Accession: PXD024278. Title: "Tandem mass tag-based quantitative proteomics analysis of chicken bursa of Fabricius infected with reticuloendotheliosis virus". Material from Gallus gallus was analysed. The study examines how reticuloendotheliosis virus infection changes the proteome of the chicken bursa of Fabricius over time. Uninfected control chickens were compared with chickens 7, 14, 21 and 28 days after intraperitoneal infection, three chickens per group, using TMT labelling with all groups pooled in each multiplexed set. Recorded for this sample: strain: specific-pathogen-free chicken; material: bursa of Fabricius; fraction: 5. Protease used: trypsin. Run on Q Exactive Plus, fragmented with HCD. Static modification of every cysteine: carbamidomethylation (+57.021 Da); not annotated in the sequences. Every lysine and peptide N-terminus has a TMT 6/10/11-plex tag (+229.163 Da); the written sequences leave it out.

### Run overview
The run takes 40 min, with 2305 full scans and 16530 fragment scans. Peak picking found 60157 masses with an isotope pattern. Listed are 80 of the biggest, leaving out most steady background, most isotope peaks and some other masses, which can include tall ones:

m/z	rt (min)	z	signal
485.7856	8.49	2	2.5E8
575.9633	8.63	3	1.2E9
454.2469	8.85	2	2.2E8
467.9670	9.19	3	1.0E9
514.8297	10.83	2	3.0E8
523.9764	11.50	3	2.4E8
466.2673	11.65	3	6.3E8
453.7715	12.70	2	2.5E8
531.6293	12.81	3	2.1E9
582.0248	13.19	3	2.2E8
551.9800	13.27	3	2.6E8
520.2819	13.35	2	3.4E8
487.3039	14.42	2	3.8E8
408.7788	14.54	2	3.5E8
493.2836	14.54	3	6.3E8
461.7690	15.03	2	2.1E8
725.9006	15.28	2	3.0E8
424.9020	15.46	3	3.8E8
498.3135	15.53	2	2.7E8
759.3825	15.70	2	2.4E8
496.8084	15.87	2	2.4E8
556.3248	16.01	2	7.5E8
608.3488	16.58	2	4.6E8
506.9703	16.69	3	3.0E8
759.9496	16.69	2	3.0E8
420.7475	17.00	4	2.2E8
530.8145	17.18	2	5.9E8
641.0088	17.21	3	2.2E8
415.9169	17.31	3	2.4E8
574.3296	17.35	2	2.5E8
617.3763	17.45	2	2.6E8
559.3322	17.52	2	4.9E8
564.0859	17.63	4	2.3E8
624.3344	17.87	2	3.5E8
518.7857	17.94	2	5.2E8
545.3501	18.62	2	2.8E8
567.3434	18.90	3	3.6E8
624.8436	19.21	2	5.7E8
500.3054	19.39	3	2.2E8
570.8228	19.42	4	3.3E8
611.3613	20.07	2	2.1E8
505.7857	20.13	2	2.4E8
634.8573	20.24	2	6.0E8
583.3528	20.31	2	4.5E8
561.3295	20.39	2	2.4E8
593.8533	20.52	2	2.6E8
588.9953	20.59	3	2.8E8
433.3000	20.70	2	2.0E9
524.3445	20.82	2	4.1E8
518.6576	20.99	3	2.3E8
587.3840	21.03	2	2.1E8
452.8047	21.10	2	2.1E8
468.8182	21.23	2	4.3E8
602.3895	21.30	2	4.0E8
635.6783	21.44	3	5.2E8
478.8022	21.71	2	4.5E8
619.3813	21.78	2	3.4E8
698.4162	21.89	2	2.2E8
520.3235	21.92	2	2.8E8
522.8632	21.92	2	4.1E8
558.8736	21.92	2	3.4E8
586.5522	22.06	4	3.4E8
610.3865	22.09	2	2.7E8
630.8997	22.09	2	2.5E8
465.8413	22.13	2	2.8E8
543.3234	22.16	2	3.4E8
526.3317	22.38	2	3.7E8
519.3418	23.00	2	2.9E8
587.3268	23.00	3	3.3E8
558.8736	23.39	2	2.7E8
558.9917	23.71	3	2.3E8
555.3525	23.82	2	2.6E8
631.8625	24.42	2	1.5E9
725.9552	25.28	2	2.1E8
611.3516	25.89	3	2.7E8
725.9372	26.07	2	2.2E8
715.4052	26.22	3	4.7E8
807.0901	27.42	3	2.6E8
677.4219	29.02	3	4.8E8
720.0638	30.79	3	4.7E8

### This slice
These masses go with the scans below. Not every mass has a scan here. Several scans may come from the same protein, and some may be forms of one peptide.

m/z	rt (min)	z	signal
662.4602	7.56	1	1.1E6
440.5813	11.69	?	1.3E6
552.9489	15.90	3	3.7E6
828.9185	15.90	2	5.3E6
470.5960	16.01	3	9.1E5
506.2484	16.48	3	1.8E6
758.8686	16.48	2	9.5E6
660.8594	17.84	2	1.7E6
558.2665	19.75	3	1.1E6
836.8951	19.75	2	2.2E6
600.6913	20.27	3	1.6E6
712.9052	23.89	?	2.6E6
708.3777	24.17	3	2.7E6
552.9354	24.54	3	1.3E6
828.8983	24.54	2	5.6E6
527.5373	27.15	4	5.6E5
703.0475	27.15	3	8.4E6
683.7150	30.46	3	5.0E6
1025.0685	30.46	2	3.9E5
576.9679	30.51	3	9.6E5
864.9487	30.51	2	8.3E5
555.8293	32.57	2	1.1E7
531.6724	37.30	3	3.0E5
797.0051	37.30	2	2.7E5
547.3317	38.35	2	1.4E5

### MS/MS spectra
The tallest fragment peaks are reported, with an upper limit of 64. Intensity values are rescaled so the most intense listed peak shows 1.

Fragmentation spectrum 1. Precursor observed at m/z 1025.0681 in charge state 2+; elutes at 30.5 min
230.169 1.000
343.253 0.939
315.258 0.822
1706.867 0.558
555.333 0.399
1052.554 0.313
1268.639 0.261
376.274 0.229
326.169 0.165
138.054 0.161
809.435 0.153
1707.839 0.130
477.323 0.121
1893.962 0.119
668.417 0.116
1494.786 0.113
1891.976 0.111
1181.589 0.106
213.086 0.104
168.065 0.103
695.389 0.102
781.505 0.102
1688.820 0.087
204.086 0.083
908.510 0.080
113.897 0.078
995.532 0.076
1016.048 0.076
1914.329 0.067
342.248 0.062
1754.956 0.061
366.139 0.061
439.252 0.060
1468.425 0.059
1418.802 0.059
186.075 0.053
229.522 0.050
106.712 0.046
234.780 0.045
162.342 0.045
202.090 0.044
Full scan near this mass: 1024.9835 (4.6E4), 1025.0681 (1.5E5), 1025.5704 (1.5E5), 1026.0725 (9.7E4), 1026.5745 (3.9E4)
ID: IPDLLSEGSVNSMTK
Confidence in the match: 99%
Protein: Serpin family B member 1 (SERPINB1, A0A8V0YIQ5)
Fragment ions:
- cleaved tag, 230.17
- b1+, 343.25
- a1+, 315.26
- y14+, 1706.87
- b3+, 555.33
- y8+, 1052.55
- y10+, 1268.64
- y1+, 376.27
- internal PDL, 326.17
- y5+, 809.44
- y2+, 477.32
- b4+, 668.42
- y12+, 1494.79
- y9+, 1181.59
- internal PD, 213.09
- y4+, 695.39
- b5+, 781.51
- y6+, 908.51
- y7+, 995.53
- prec-H2O++, 1016.05
- internal PDLL, 439.25

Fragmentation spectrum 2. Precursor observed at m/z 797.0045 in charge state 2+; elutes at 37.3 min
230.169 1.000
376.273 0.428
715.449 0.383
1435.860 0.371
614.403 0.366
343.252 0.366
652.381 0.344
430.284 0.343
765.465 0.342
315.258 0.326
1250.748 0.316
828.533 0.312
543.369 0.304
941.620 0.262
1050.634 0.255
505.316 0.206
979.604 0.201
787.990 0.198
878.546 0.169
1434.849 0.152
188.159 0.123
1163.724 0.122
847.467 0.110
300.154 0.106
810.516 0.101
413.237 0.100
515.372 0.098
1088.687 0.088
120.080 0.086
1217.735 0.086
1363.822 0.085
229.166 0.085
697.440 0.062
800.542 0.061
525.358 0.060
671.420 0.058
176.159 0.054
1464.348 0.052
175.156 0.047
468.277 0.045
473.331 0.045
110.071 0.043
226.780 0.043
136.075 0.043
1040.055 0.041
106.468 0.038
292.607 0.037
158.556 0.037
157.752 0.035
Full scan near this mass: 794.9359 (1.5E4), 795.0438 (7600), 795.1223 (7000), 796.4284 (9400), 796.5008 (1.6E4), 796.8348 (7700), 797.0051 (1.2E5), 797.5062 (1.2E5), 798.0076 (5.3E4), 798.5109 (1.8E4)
ID: ISLATLLFEK
Confidence in the match: 99%
Protein: Ribosomal oxygenase 1 (RIOX1, Q5ZMM1)
Fragment ions:
- cleaved tag, 230.17
- y1+, 376.27
- b5+, 715.45
- b4+, 614.40
- b1+, 343.25
- y3+, 652.38
- b2+, 430.28
- y4+, 765.47
- a1+, 315.26
- y9+, 1250.75
- b6+, 828.53
- b3+, 543.37
- b7+, 941.62
- y7+, 1050.63
- y2+, 505.32
- y6+, 979.60
- prec-H2O++, 787.99
- y5+, 878.55
- y8+, 1163.72
- b6-H2O+, 810.52
- a3+, 515.37
- b8+, 1088.69
- immonium F, 120.08
- b9+, 1217.74
- b5-H2O+, 697.44
- a6+, 800.54
- b3-H2O+, 525.36

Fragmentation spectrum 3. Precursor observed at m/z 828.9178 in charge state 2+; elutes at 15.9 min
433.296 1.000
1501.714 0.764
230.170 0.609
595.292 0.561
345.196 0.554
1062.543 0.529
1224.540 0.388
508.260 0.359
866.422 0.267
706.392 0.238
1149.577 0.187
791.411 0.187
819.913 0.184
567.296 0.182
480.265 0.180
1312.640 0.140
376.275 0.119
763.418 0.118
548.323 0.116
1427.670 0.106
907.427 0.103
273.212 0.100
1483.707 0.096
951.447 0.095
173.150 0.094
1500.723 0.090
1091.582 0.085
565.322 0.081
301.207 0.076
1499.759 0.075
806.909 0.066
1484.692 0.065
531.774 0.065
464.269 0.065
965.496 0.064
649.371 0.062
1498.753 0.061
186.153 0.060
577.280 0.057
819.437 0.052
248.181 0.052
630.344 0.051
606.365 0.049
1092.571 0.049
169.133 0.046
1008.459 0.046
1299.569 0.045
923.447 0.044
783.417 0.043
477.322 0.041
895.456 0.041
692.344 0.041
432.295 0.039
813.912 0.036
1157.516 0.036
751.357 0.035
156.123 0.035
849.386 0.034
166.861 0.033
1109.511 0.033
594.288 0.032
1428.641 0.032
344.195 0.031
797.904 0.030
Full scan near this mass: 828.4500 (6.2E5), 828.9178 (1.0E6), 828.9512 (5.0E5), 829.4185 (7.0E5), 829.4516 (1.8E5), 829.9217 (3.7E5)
ID: DYSPVCGTDGK
Confidence in the match: 99%
Protein: Trypsin inhibitor ClTI-1 (P85000)
Fragment ions:
- y2+, 433.30
- cleaved tag, 230.17
- b3+, 595.29
- b1+, 345.20
- y8+, 1062.54
- b9+, 1224.54
- b2+, 508.26
- y6+, 866.42
- y5+, 706.39
- y9+, 1149.58
- b5+, 791.41
- prec-H2O++, 819.91
- a3+, 567.30
- a2+, 480.27
- y10+, 1312.64
- y1+, 376.28
- a5+, 763.42
- y3+, 548.32
- b6+, 951.45
- y8++, 531.77
- y7+, 965.50
- y4+, 649.37
- b3-H2O+, 577.28
- b7+, 1008.46
- a6+, 923.45
- b4+, 692.34
- b8+, 1109.51

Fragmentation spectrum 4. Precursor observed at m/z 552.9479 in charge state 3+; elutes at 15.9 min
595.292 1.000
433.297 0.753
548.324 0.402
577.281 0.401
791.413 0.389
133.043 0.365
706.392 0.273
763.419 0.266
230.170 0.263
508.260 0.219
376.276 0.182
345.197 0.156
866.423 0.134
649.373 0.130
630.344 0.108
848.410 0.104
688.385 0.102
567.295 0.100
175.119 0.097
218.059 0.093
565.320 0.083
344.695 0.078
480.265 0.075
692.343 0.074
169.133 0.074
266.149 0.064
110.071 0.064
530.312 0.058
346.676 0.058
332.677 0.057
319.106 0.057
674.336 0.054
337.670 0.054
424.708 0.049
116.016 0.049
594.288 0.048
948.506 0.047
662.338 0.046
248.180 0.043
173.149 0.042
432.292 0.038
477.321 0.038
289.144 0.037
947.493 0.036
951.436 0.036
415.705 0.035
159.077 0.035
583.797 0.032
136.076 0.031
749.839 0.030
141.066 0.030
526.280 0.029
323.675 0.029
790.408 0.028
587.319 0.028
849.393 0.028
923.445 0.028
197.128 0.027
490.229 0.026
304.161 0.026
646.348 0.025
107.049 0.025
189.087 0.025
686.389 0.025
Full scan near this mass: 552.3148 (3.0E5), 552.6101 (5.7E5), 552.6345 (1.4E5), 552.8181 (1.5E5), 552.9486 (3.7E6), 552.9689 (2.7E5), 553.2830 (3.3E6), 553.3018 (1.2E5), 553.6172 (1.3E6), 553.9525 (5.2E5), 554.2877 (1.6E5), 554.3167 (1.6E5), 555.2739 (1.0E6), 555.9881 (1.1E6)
Same neutral mass as scan 3, in a different charge state and at about the same time. Recurring here: scan 3's b5+, b6+, y1+, y2+, y3+, y4+, y5+ and y6+.
ID: DYSPVCGTDGK
Confidence in the match: 99%
Protein: Trypsin inhibitor ClTI-1 (P85000)
Fragment ions:
- b3+, 595.29
- y2+, 433.30
- y3+, 548.32
- b3-H2O+, 577.28
- b5+, 791.41
- immonium C(cam), 133.04
- y5+, 706.39
- a5+, 763.42
- cleaved tag, 230.17
- b2+, 508.26
- y1+, 376.28
- b1+, 345.20
- y6+, 866.42
- y4+, 649.37
- y6-H2O+, 848.41
- y5-H2O+, 688.39
- a3+, 567.30
- internal CG, 218.06
- y5-H2O++, 344.70
- a2+, 480.27
- b4+, 692.34
- internal PV-CO, 169.13
- y3-NH3++, 266.15
- y3-H2O+, 530.31
- internal CGT, 319.11
- b4-H2O+, 674.34
- y6-H2O++, 424.71
- b6+, 951.44
- internal GT, 159.08
- immonium Y, 136.08
- internal GT-H2O, 141.07
- y6-NH3+, 849.39
- a6+, 923.45
- internal PV, 197.13

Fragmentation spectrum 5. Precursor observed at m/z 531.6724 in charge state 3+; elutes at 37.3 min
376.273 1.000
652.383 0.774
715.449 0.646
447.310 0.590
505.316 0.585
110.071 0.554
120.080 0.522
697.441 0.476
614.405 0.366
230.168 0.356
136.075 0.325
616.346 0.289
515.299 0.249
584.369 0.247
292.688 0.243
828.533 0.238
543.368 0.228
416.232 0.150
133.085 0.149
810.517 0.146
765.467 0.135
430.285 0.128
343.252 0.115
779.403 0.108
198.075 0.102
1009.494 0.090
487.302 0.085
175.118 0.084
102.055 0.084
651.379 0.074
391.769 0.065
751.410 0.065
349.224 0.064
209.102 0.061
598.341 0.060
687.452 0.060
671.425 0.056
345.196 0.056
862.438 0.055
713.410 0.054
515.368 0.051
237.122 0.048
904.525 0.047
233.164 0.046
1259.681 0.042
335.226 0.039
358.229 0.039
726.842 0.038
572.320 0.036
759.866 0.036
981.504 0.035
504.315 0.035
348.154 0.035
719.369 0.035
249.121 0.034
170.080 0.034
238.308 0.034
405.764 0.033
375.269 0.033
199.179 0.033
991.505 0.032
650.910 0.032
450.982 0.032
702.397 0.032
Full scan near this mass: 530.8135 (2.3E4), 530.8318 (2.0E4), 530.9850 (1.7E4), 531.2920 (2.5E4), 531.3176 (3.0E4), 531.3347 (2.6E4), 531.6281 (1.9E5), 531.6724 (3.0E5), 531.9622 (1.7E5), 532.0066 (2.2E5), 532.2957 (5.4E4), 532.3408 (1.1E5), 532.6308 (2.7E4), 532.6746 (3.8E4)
The same neutral mass as scan 2, at another charge and at about the same time. Recurring here: that scan's b3+, b4+, b5+, b6+, y1+, y2+, y3+ and y4+.
ID: ISLATLLFEK
Confidence in the match: 99%
Protein: Ribosomal oxygenase 1 (RIOX1, Q5ZMM1)
Fragment ions:
- y1+, 376.27
- y3+, 652.38
- b5+, 715.45
- y2+, 505.32
- immonium F, 120.08
- b5-H2O+, 697.44
- b4+, 614.41
- cleaved tag, 230.17
- b6+, 828.53
- b3+, 543.37
- b6-H2O+, 810.52
- y4+, 765.47
- b2+, 430.29
- b1+, 343.25
- y2-H2O+, 487.30
- immonium E, 102.06
- a5+, 687.45
- a3+, 515.37
Apparently also in the isolation window: DAVTYTEHAK (3+, m/z 531.63): b2+ 416.23, y2+ 447.31, b3+ 515.30, y3+ 584.37, b4+ 616.35, y4+ 713.41, b7+ 1009.49

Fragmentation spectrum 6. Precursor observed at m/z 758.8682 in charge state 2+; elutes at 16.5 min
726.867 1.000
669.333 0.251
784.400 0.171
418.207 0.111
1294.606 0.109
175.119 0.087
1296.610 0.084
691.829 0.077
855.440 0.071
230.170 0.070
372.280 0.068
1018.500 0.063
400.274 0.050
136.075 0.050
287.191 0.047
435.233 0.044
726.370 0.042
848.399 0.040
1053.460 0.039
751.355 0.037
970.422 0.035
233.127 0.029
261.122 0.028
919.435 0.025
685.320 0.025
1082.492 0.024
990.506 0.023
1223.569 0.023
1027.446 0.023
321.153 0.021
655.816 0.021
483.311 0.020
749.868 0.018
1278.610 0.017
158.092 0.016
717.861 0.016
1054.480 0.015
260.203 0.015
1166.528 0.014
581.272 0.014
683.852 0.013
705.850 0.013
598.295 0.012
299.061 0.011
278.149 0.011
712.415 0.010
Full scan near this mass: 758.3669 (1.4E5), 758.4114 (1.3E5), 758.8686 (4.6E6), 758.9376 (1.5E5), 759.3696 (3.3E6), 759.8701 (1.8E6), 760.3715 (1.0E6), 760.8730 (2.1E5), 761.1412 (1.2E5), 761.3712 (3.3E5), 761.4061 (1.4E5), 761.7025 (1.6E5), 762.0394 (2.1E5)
ID: GLM[Oxidation]GEDAYPYR
Confidence in the match: 99%
Protein: Pro-cathepsin H (CTSH, F5CE71)
Fragment ions:
- prec-CH4SO++, 726.87
- y5+, 669.33
- b6-CH4SO+, 784.40
- y3-NH3+, 418.21
- y1+, 175.12
- b7-CH4SO+, 855.44
- cleaved tag, 230.17
- a2+, 372.28
- b8-CH4SO+, 1018.50
- b2+, 400.27
- immonium Y, 136.08
- b1+, 287.19
- y3+, 435.23
- b6+, 848.40
- y9-CH4SO+, 1053.46
- y8+, 970.42
- b7+, 919.44
- b8+, 1082.49
- y2-NH3+, 321.15
- b3-CH4SO+, 483.31
- b10-CH4SO+, 1278.61
- y1-NH3+, 158.09
- y4-NH3+, 581.27
- y4+, 598.30

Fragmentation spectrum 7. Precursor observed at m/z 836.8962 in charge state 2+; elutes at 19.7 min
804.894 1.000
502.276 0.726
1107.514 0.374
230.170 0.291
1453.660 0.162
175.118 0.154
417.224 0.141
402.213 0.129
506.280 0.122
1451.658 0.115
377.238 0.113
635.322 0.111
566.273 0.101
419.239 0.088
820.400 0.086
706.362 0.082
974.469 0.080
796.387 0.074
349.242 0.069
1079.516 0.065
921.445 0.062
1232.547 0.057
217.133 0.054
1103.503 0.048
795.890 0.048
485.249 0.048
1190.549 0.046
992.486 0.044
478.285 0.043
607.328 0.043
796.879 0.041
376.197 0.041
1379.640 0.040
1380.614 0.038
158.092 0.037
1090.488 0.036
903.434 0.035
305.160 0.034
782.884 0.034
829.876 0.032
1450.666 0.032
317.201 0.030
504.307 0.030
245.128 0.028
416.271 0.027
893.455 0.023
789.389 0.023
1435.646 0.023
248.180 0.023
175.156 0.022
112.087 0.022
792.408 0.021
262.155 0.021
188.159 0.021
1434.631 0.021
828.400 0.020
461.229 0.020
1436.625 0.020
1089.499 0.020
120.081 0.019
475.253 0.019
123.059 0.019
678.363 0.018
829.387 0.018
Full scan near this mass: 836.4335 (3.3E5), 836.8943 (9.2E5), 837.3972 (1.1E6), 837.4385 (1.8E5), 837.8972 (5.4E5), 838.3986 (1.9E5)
ID: FEEANTADM[Oxidation]PFR
Confidence in the match: 99%
Protein: Serpin family B member 1 (SERPINB1, A0A8V0YIQ5)
Fragment ions:
- prec-CH4SO++, 804.89
- y4-CH4SO+, 502.28
- b8+, 1107.51
- cleaved tag, 230.17
- y1+, 175.12
- y3-NH3+, 402.21
- b2+, 506.28
- b1+, 377.24
- b3+, 635.32
- y4+, 566.27
- y3+, 419.24
- b5+, 820.40
- b4+, 706.36
- b7-H2O+, 974.47
- a1+, 349.24
- a8+, 1079.52
- b6+, 921.45
- y11-CH4SO+, 1232.55
- y10-CH4SO+, 1103.50
- b9-CH4SO+, 1190.55
- b7+, 992.49
- a2+, 478.29
- a3+, 607.33
- y1-NH3+, 158.09
- b8-NH3+, 1090.49
- b6-H2O+, 903.43
- y2-NH3+, 305.16
- a6+, 893.46
- y7-CH4SO+, 789.39
- immonium R-NH3, 112.09
- a5+, 792.41
- b8-H2O+, 1089.50
- immonium F, 120.08
- a4+, 678.36

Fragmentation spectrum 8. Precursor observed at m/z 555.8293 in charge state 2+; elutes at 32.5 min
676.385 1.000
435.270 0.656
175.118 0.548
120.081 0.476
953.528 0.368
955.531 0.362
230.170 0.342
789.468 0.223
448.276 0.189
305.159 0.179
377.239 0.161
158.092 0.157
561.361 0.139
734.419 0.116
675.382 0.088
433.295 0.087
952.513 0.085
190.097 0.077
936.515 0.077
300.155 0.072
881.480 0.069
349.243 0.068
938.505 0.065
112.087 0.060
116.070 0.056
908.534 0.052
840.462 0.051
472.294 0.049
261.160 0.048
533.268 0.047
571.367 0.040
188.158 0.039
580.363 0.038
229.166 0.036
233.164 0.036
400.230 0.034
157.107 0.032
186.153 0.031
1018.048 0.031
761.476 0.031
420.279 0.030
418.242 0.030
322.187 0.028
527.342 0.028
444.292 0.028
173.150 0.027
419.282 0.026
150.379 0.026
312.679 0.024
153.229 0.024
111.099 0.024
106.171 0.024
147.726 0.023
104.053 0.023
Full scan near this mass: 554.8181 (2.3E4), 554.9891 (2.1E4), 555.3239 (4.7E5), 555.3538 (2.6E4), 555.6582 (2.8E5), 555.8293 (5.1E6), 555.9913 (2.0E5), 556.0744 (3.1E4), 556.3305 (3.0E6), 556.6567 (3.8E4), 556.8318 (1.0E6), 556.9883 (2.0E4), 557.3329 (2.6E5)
ID: FALDLFR
Confidence in the match: 99%
Protein: Serpin family B member 1 (SERPINB1, A0A8V0YIQ5)
Fragment ions:
- b4+, 676.39
- y3+, 435.27
- y1+, 175.12
- immonium F, 120.08
- cleaved tag, 230.17
- b5+, 789.47
- b2+, 448.28
- y2-NH3+, 305.16
- b1+, 377.24
- y1-NH3+, 158.09
- b3+, 561.36
- y6+, 734.42
- internal ALD, 300.16
- a1+, 349.24
- immonium R-NH3, 112.09
- internal LF, 261.16
- y4-NH3+, 533.27
- internal LF-CO, 233.16
- y1-H2O+, 157.11
- a5+, 761.48
- a2+, 420.28
- y3-NH3+, 418.24
- y2+, 322.19

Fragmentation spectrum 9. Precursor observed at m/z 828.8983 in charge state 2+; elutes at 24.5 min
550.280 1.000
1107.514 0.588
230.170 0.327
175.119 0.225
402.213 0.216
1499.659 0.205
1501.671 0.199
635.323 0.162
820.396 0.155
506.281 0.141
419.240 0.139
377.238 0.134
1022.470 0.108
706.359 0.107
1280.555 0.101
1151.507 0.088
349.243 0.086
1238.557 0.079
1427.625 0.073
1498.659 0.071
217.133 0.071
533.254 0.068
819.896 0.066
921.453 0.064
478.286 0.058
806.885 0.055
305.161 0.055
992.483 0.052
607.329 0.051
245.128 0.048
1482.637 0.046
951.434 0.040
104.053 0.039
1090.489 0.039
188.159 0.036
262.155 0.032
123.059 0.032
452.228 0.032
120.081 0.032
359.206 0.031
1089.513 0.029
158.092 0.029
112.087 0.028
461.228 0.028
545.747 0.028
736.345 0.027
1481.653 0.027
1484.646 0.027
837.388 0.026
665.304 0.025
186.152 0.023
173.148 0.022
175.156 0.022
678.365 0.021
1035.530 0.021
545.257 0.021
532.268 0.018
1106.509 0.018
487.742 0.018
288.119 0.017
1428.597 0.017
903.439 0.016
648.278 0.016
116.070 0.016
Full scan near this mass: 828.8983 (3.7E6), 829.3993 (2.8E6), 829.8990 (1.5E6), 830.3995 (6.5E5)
Against scan 7, this peptide measures about 16.00 Da lighter. Recurring here: scan 7's b3+, b4+, b5+, b6+, b7+, b8+, y1+ and y3+. Moved by the same mass: that scan's y4+ to 550.28.
ID: FEEANTADMPFR
Confidence in the match: 99%
Protein: Serpin family B member 1 (SERPINB1, A0A8V0YIQ5)
Fragment ions:
- y4+, 550.28
- b8+, 1107.51
- cleaved tag, 230.17
- y1+, 175.12
- y3-NH3+, 402.21
- b3+, 635.32
- b5+, 820.40
- b2+, 506.28
- y3+, 419.24
- b1+, 377.24
- y9+, 1022.47
- b4+, 706.36
- y11+, 1280.56
- y10+, 1151.51
- a1+, 349.24
- b9+, 1238.56
- internal PF-CO, 217.13
- y4-NH3+, 533.25
- prec-H2O++, 819.90
- b6+, 921.45
- a2+, 478.29
- y2-NH3+, 305.16
- b7+, 992.48
- a3+, 607.33
- internal PF, 245.13
- y8+, 951.43
- immonium M, 104.05
- b8-NH3+, 1090.49
- immonium F, 120.08
- b8-H2O+, 1089.51
- y1-NH3+, 158.09
- immonium R-NH3, 112.09
- y6+, 736.35
- y7+, 837.39
- y5+, 665.30
- a4+, 678.37
- y4-H2O+, 532.27
- internal TAD, 288.12
- b6-H2O+, 903.44
- y5-NH3+, 648.28

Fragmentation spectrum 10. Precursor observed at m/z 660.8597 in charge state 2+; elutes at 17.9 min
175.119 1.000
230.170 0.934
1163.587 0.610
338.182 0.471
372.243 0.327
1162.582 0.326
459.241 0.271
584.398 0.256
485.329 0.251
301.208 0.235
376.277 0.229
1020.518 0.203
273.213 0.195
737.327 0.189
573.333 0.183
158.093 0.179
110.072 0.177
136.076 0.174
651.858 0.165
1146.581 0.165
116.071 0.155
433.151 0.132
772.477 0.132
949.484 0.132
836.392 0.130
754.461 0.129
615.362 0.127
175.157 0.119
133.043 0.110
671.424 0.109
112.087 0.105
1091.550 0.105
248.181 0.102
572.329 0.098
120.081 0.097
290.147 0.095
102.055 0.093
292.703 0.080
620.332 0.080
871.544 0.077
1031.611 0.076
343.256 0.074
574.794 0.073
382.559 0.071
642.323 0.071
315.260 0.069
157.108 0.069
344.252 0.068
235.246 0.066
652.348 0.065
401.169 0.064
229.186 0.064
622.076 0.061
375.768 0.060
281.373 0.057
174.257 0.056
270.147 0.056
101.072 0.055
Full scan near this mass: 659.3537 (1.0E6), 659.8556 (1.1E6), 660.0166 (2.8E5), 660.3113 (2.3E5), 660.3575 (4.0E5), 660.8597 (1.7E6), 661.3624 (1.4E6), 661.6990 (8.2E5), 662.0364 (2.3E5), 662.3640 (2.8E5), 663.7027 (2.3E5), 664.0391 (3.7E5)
ID: AALVSTVCDR
Confidence in the match: 99%
Protein: Nonsense-mediated mRNA decay factor SMG8 (GDPD1, A0A8V1AQ98)
Fragment ions:
- y1+, 175.12
- cleaved tag, 230.17
- b2+, 372.24
- b4+, 584.40
- b3+, 485.33
- b1+, 301.21
- y9+, 1020.52
- a1+, 273.21
- y6+, 737.33
- y1-NH3+, 158.09
- prec-H2O++, 651.86
- y3-NH3+, 433.15
- b6+, 772.48
- y8+, 949.48
- y7+, 836.39
- b6-H2O+, 754.46
- immonium C(cam), 133.04
- b5+, 671.42
- immonium R-NH3, 112.09
- y2+, 290.15
- b7+, 871.54
- y1-H2O+, 157.11
- a2+, 344.25
- prec-NH3++, 652.35

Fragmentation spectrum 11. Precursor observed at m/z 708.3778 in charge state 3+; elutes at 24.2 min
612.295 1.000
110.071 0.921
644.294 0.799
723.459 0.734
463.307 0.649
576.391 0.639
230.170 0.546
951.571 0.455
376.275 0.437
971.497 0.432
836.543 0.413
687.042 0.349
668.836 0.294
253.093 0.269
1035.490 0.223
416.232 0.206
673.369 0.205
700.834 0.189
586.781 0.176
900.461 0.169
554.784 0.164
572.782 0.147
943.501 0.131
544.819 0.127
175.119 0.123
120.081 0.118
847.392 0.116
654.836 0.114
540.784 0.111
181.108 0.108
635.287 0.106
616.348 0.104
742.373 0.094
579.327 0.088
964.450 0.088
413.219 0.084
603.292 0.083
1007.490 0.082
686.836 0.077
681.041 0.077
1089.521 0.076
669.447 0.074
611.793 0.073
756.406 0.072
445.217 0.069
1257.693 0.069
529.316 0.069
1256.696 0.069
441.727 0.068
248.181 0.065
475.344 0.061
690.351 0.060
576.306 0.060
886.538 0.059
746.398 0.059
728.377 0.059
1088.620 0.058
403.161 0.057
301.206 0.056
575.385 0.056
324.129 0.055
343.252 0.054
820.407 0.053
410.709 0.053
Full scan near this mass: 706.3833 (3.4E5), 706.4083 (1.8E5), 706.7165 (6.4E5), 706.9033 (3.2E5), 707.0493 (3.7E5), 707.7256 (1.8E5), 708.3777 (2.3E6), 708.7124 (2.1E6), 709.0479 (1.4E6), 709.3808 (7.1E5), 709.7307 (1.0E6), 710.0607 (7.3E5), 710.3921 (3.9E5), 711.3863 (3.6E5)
ID: ADLSGM[Oxidation]SGAHDLFLSK
Confidence in the match: 99%
Protein: Serpin family B member 1 (SERPINB1, A0A8V0YIQ5)
Fragment ions:
- immonium H, 110.07
- b11++, 644.29
- y4+, 723.46
- y2+, 463.31
- y3+, 576.39
- cleaved tag, 230.17
- y6+, 951.57
- y1+, 376.28
- b9-CH4SO+, 971.50
- y5+, 836.54
- prec-CH4SO+++, 687.04
- internal HD, 253.09
- b9+, 1035.49
- b2+, 416.23
- b5+, 673.37
- b12++, 700.83
- b10++, 586.78
- b8-CH4SO+, 900.46
- y7++, 544.82
- immonium F, 120.08
- b11-H2O++, 635.29
- b4+, 616.35
- b8+, 964.45
- b6-CH4SO+, 756.41
- b3+, 529.32
- y7+, 1088.62
- b1+, 301.21
- internal AHD, 324.13
- b6+, 820.41

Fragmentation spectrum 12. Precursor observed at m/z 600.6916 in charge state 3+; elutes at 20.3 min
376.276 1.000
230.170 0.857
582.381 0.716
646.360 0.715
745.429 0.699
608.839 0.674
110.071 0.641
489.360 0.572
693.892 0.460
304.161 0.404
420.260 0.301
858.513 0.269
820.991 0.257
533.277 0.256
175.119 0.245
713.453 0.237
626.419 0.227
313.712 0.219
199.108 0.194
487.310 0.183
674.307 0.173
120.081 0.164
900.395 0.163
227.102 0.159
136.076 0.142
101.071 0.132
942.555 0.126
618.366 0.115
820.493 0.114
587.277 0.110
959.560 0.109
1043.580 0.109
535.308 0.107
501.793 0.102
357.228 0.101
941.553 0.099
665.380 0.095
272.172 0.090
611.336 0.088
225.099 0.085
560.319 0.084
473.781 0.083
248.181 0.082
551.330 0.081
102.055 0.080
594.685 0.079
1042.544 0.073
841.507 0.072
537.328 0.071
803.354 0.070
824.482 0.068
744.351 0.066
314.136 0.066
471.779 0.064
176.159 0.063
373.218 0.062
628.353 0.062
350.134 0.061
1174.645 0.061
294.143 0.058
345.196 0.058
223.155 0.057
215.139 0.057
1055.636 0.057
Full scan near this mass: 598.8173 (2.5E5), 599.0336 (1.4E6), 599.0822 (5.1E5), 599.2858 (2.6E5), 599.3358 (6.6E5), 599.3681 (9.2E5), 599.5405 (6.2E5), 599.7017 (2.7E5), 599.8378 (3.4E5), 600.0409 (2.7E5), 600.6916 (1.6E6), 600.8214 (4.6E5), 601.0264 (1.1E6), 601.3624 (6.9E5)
ID: DTSIVLTQSHIK
Confidence in the match: 99%
Protein: Cyclin-dependent kinase 7 (CDK7, A0A8V0Y2I5)
Fragment ions:
- y1+, 376.28
- cleaved tag, 230.17
- b4+, 646.36
- b5+, 745.43
- immonium H, 110.07
- y2+, 489.36
- b6+, 858.51
- b3+, 533.28
- y4+, 713.45
- y3+, 626.42
- y3++, 313.71
- immonium Q, 101.07
- y6+, 942.56
- a4+, 618.37
- b7+, 959.56
- y4++, 357.23
- b7-H2O+, 941.55
- internal SH, 225.10
- prec-H2O+++, 594.69
- y5+, 841.51
- y5-NH3+, 824.48
- y6++, 471.78
- b4-H2O+, 628.35
- b9+, 1174.65
- b1+, 345.20
- internal LT, 215.14
- y7+, 1055.64

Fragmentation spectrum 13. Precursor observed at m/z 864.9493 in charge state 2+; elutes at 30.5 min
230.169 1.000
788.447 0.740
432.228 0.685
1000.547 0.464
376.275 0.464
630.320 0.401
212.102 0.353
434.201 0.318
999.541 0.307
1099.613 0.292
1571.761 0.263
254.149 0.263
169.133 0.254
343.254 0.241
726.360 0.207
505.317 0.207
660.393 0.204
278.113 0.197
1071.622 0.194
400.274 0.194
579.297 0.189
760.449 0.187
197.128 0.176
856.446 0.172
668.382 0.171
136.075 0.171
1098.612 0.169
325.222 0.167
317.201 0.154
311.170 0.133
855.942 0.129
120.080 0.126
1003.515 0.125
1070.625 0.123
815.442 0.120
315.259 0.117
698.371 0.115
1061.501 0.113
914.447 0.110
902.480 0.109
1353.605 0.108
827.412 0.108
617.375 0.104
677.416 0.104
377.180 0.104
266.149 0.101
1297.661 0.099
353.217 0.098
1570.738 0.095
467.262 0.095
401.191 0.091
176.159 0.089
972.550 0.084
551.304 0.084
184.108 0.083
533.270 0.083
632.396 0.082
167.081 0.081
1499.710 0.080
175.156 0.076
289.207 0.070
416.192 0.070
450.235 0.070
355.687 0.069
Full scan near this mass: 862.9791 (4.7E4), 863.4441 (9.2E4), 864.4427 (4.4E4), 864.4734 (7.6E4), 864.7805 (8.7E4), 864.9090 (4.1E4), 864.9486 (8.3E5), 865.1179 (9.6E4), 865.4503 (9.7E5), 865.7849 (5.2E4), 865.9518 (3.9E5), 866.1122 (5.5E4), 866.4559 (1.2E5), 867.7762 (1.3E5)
ID: SDFFTSFYEK
Confidence in the match: 99%
Protein: polynucleotide adenylyltransferase (O73841)
Fragment ions:
- cleaved tag, 230.17
- b2+, 432.23
- y1+, 376.28
- b4+, 726.36
- y2+, 505.32
- b3+, 579.30
- prec-H2O++ 13C, 856.45
- y3+, 668.38
- immonium Y, 136.08
- b1+, 317.20
- prec-H2O++, 855.94
- immonium F, 120.08
- y6+, 1003.52
- y4+, 815.44
- a4+, 698.37
- b7+, 1061.50
- b6+, 914.45
- y5+, 902.48
- b9+, 1353.61
- b5+, 827.41
- y8+, 1297.66
- a3+, 551.30
- a1+, 289.21

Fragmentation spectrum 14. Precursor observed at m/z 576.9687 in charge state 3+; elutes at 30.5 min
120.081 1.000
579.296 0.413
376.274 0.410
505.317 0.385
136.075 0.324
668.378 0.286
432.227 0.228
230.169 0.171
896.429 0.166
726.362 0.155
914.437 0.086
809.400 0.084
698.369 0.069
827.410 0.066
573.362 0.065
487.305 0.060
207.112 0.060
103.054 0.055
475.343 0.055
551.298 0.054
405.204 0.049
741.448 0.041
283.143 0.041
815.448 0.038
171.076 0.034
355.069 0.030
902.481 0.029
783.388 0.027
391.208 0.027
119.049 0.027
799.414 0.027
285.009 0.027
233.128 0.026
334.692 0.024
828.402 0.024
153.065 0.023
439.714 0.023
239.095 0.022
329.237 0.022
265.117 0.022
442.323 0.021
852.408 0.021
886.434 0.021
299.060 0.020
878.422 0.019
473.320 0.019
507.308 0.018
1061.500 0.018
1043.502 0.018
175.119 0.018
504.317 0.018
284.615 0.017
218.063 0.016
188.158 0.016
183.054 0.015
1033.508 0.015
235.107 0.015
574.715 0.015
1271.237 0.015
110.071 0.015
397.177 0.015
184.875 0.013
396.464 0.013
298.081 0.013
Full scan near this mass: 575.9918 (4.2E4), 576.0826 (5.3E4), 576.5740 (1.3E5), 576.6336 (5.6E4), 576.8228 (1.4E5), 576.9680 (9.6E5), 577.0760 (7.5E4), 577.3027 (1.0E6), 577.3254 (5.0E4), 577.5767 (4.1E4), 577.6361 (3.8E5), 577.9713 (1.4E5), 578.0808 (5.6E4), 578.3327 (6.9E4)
Same neutral mass as scan 13, at another charge and at about the same time. Recurring here: scan 13's b5+, b6+, b7+, y1+, y2+, y3+, y4+ and y5+.
ID: SDFFTSFYEK
Confidence in the match: 99%
Protein: polynucleotide adenylyltransferase (O73841)
Fragment ions:
- immonium F, 120.08
- b3+, 579.30
- y1+, 376.27
- y2+, 505.32
- immonium Y, 136.08
- y3+, 668.38
- b2+, 432.23
- cleaved tag, 230.17
- b6-H2O+, 896.43
- b4+, 726.36
- b6+, 914.44
- b5-H2O+, 809.40
- a4+, 698.37
- b5+, 827.41
- y2-H2O+, 487.31
- internal SF-CO, 207.11
- a3+, 551.30
- y4+, 815.45
- y5+, 902.48
- a5+, 799.41
- y3++, 334.69
- b7+, 1061.50
- b7-H2O+, 1043.50
- a7+, 1033.51
- internal SF, 235.11

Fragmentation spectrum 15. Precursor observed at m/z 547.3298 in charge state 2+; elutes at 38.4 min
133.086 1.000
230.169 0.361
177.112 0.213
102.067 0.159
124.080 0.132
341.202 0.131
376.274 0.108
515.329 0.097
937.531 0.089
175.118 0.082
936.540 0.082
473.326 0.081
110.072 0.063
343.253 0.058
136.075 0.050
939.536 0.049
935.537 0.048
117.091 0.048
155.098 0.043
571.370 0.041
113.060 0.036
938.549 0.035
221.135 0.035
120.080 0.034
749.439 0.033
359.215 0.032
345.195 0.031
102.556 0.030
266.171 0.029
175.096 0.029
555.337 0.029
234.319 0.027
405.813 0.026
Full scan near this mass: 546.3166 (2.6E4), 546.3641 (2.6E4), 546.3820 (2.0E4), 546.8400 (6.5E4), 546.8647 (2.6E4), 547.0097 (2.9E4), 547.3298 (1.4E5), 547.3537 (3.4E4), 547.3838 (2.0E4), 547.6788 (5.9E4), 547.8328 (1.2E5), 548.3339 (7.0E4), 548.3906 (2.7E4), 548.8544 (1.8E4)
ID: no reliable match

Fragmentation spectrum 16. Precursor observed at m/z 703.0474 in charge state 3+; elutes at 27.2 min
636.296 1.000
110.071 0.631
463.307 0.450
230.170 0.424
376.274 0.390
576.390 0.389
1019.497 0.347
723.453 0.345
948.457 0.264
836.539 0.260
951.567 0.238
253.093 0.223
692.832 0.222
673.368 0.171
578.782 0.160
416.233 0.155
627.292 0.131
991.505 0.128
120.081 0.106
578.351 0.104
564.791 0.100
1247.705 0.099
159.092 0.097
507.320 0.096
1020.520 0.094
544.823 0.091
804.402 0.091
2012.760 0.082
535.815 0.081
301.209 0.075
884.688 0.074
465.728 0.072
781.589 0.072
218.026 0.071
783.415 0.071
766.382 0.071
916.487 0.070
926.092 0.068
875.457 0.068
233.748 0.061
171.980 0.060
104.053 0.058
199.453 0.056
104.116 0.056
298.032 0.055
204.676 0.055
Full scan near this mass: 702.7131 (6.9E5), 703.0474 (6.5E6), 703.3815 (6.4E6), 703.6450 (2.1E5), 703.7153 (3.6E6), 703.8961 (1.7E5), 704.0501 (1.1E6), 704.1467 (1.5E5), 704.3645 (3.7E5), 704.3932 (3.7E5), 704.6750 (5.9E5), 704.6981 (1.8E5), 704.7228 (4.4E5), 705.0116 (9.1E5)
Against scan 11, this peptide measures about 15.99 Da lighter. Recurring here: scan 11's b5+, y1+, y2+, y3+, y4+, y5+, y6+ and y7++. Shifted by that mass, divided by the ion's charge: that scan's b6+ to 804.40, b8+ to 948.46, b9+ to 1019.50, b10++ to 578.78, b11++ to 636.30.
ID: ADLSGMSGAHDLFLSK
Confidence in the match: 99%
Protein: Serpin family B member 1 (SERPINB1, A0A8V0YIQ5)
Fragment ions:
- b11++, 636.30
- immonium H, 110.07
- y2+, 463.31
- cleaved tag, 230.17
- y1+, 376.27
- y3+, 576.39
- b9+, 1019.50
- y4+, 723.45
- b8+, 948.46
- y5+, 836.54
- y6+, 951.57
- internal HD, 253.09
- b12++, 692.83
- b5+, 673.37
- b10++, 578.78
- b2+, 416.23
- b11-H2O++, 627.29
- a9+, 991.51
- immonium F, 120.08
- y7++, 544.82
- b6+, 804.40
- y7-H2O++, 535.82
- b1+, 301.21
- b13++, 766.38
- immonium M, 104.05

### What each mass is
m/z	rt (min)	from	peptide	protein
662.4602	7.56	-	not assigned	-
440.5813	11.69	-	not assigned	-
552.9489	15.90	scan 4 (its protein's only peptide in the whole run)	DYSPVCGTDGK	Trypsin inhibitor ClTI-1 (P85000) (rests on one peptide)
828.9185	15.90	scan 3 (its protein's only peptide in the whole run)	DYSPVCGTDGK	Trypsin inhibitor ClTI-1 (P85000) (rests on one peptide)
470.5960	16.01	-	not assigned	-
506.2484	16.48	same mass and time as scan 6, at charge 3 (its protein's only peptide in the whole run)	GLM[Oxidation]GEDAYPYR	CTSH (rests on one peptide)
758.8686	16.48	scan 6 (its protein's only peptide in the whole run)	GLM[Oxidation]GEDAYPYR	CTSH (rests on one peptide)
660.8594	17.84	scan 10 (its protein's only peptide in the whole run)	AALVSTVCDR	GDPD1 (rests on one peptide)
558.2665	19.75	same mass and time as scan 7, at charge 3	FEEANTADM[Oxidation]PFR	SERPINB1
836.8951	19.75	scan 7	FEEANTADM[Oxidation]PFR	SERPINB1
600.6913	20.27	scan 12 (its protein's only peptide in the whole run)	DTSIVLTQSHIK	CDK7 (rests on one peptide)
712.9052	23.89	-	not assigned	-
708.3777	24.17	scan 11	ADLSGM[Oxidation]SGAHDLFLSK	SERPINB1
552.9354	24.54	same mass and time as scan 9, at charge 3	FEEANTADMPFR	SERPINB1
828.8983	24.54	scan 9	FEEANTADMPFR	SERPINB1
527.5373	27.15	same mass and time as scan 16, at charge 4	ADLSGMSGAHDLFLSK	SERPINB1
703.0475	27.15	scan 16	ADLSGMSGAHDLFLSK	SERPINB1
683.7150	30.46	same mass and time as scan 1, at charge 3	IPDLLSEGSVNSMTK	SERPINB1
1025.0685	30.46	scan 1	IPDLLSEGSVNSMTK	SERPINB1
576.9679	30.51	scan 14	SDFFTSFYEK	polynucleotide adenylyltransferase (O73841)
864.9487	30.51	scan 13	SDFFTSFYEK	polynucleotide adenylyltransferase (O73841)
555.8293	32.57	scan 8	FALDLFR	SERPINB1
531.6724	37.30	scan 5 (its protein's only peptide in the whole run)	ISLATLLFEK	RIOX1 (rests on one peptide)
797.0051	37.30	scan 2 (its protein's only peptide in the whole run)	ISLATLLFEK	RIOX1 (rests on one peptide)
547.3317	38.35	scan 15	not assigned	-

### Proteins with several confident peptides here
- Scans 1, 7, 8, 9, 11 and 16: 4 peptides of Serpin family B member 1 (SERPINB1, A0A8V0YIQ5). These scans cover residues 11-17, 144-158, 175-186 and 302-317 of its 378 residues.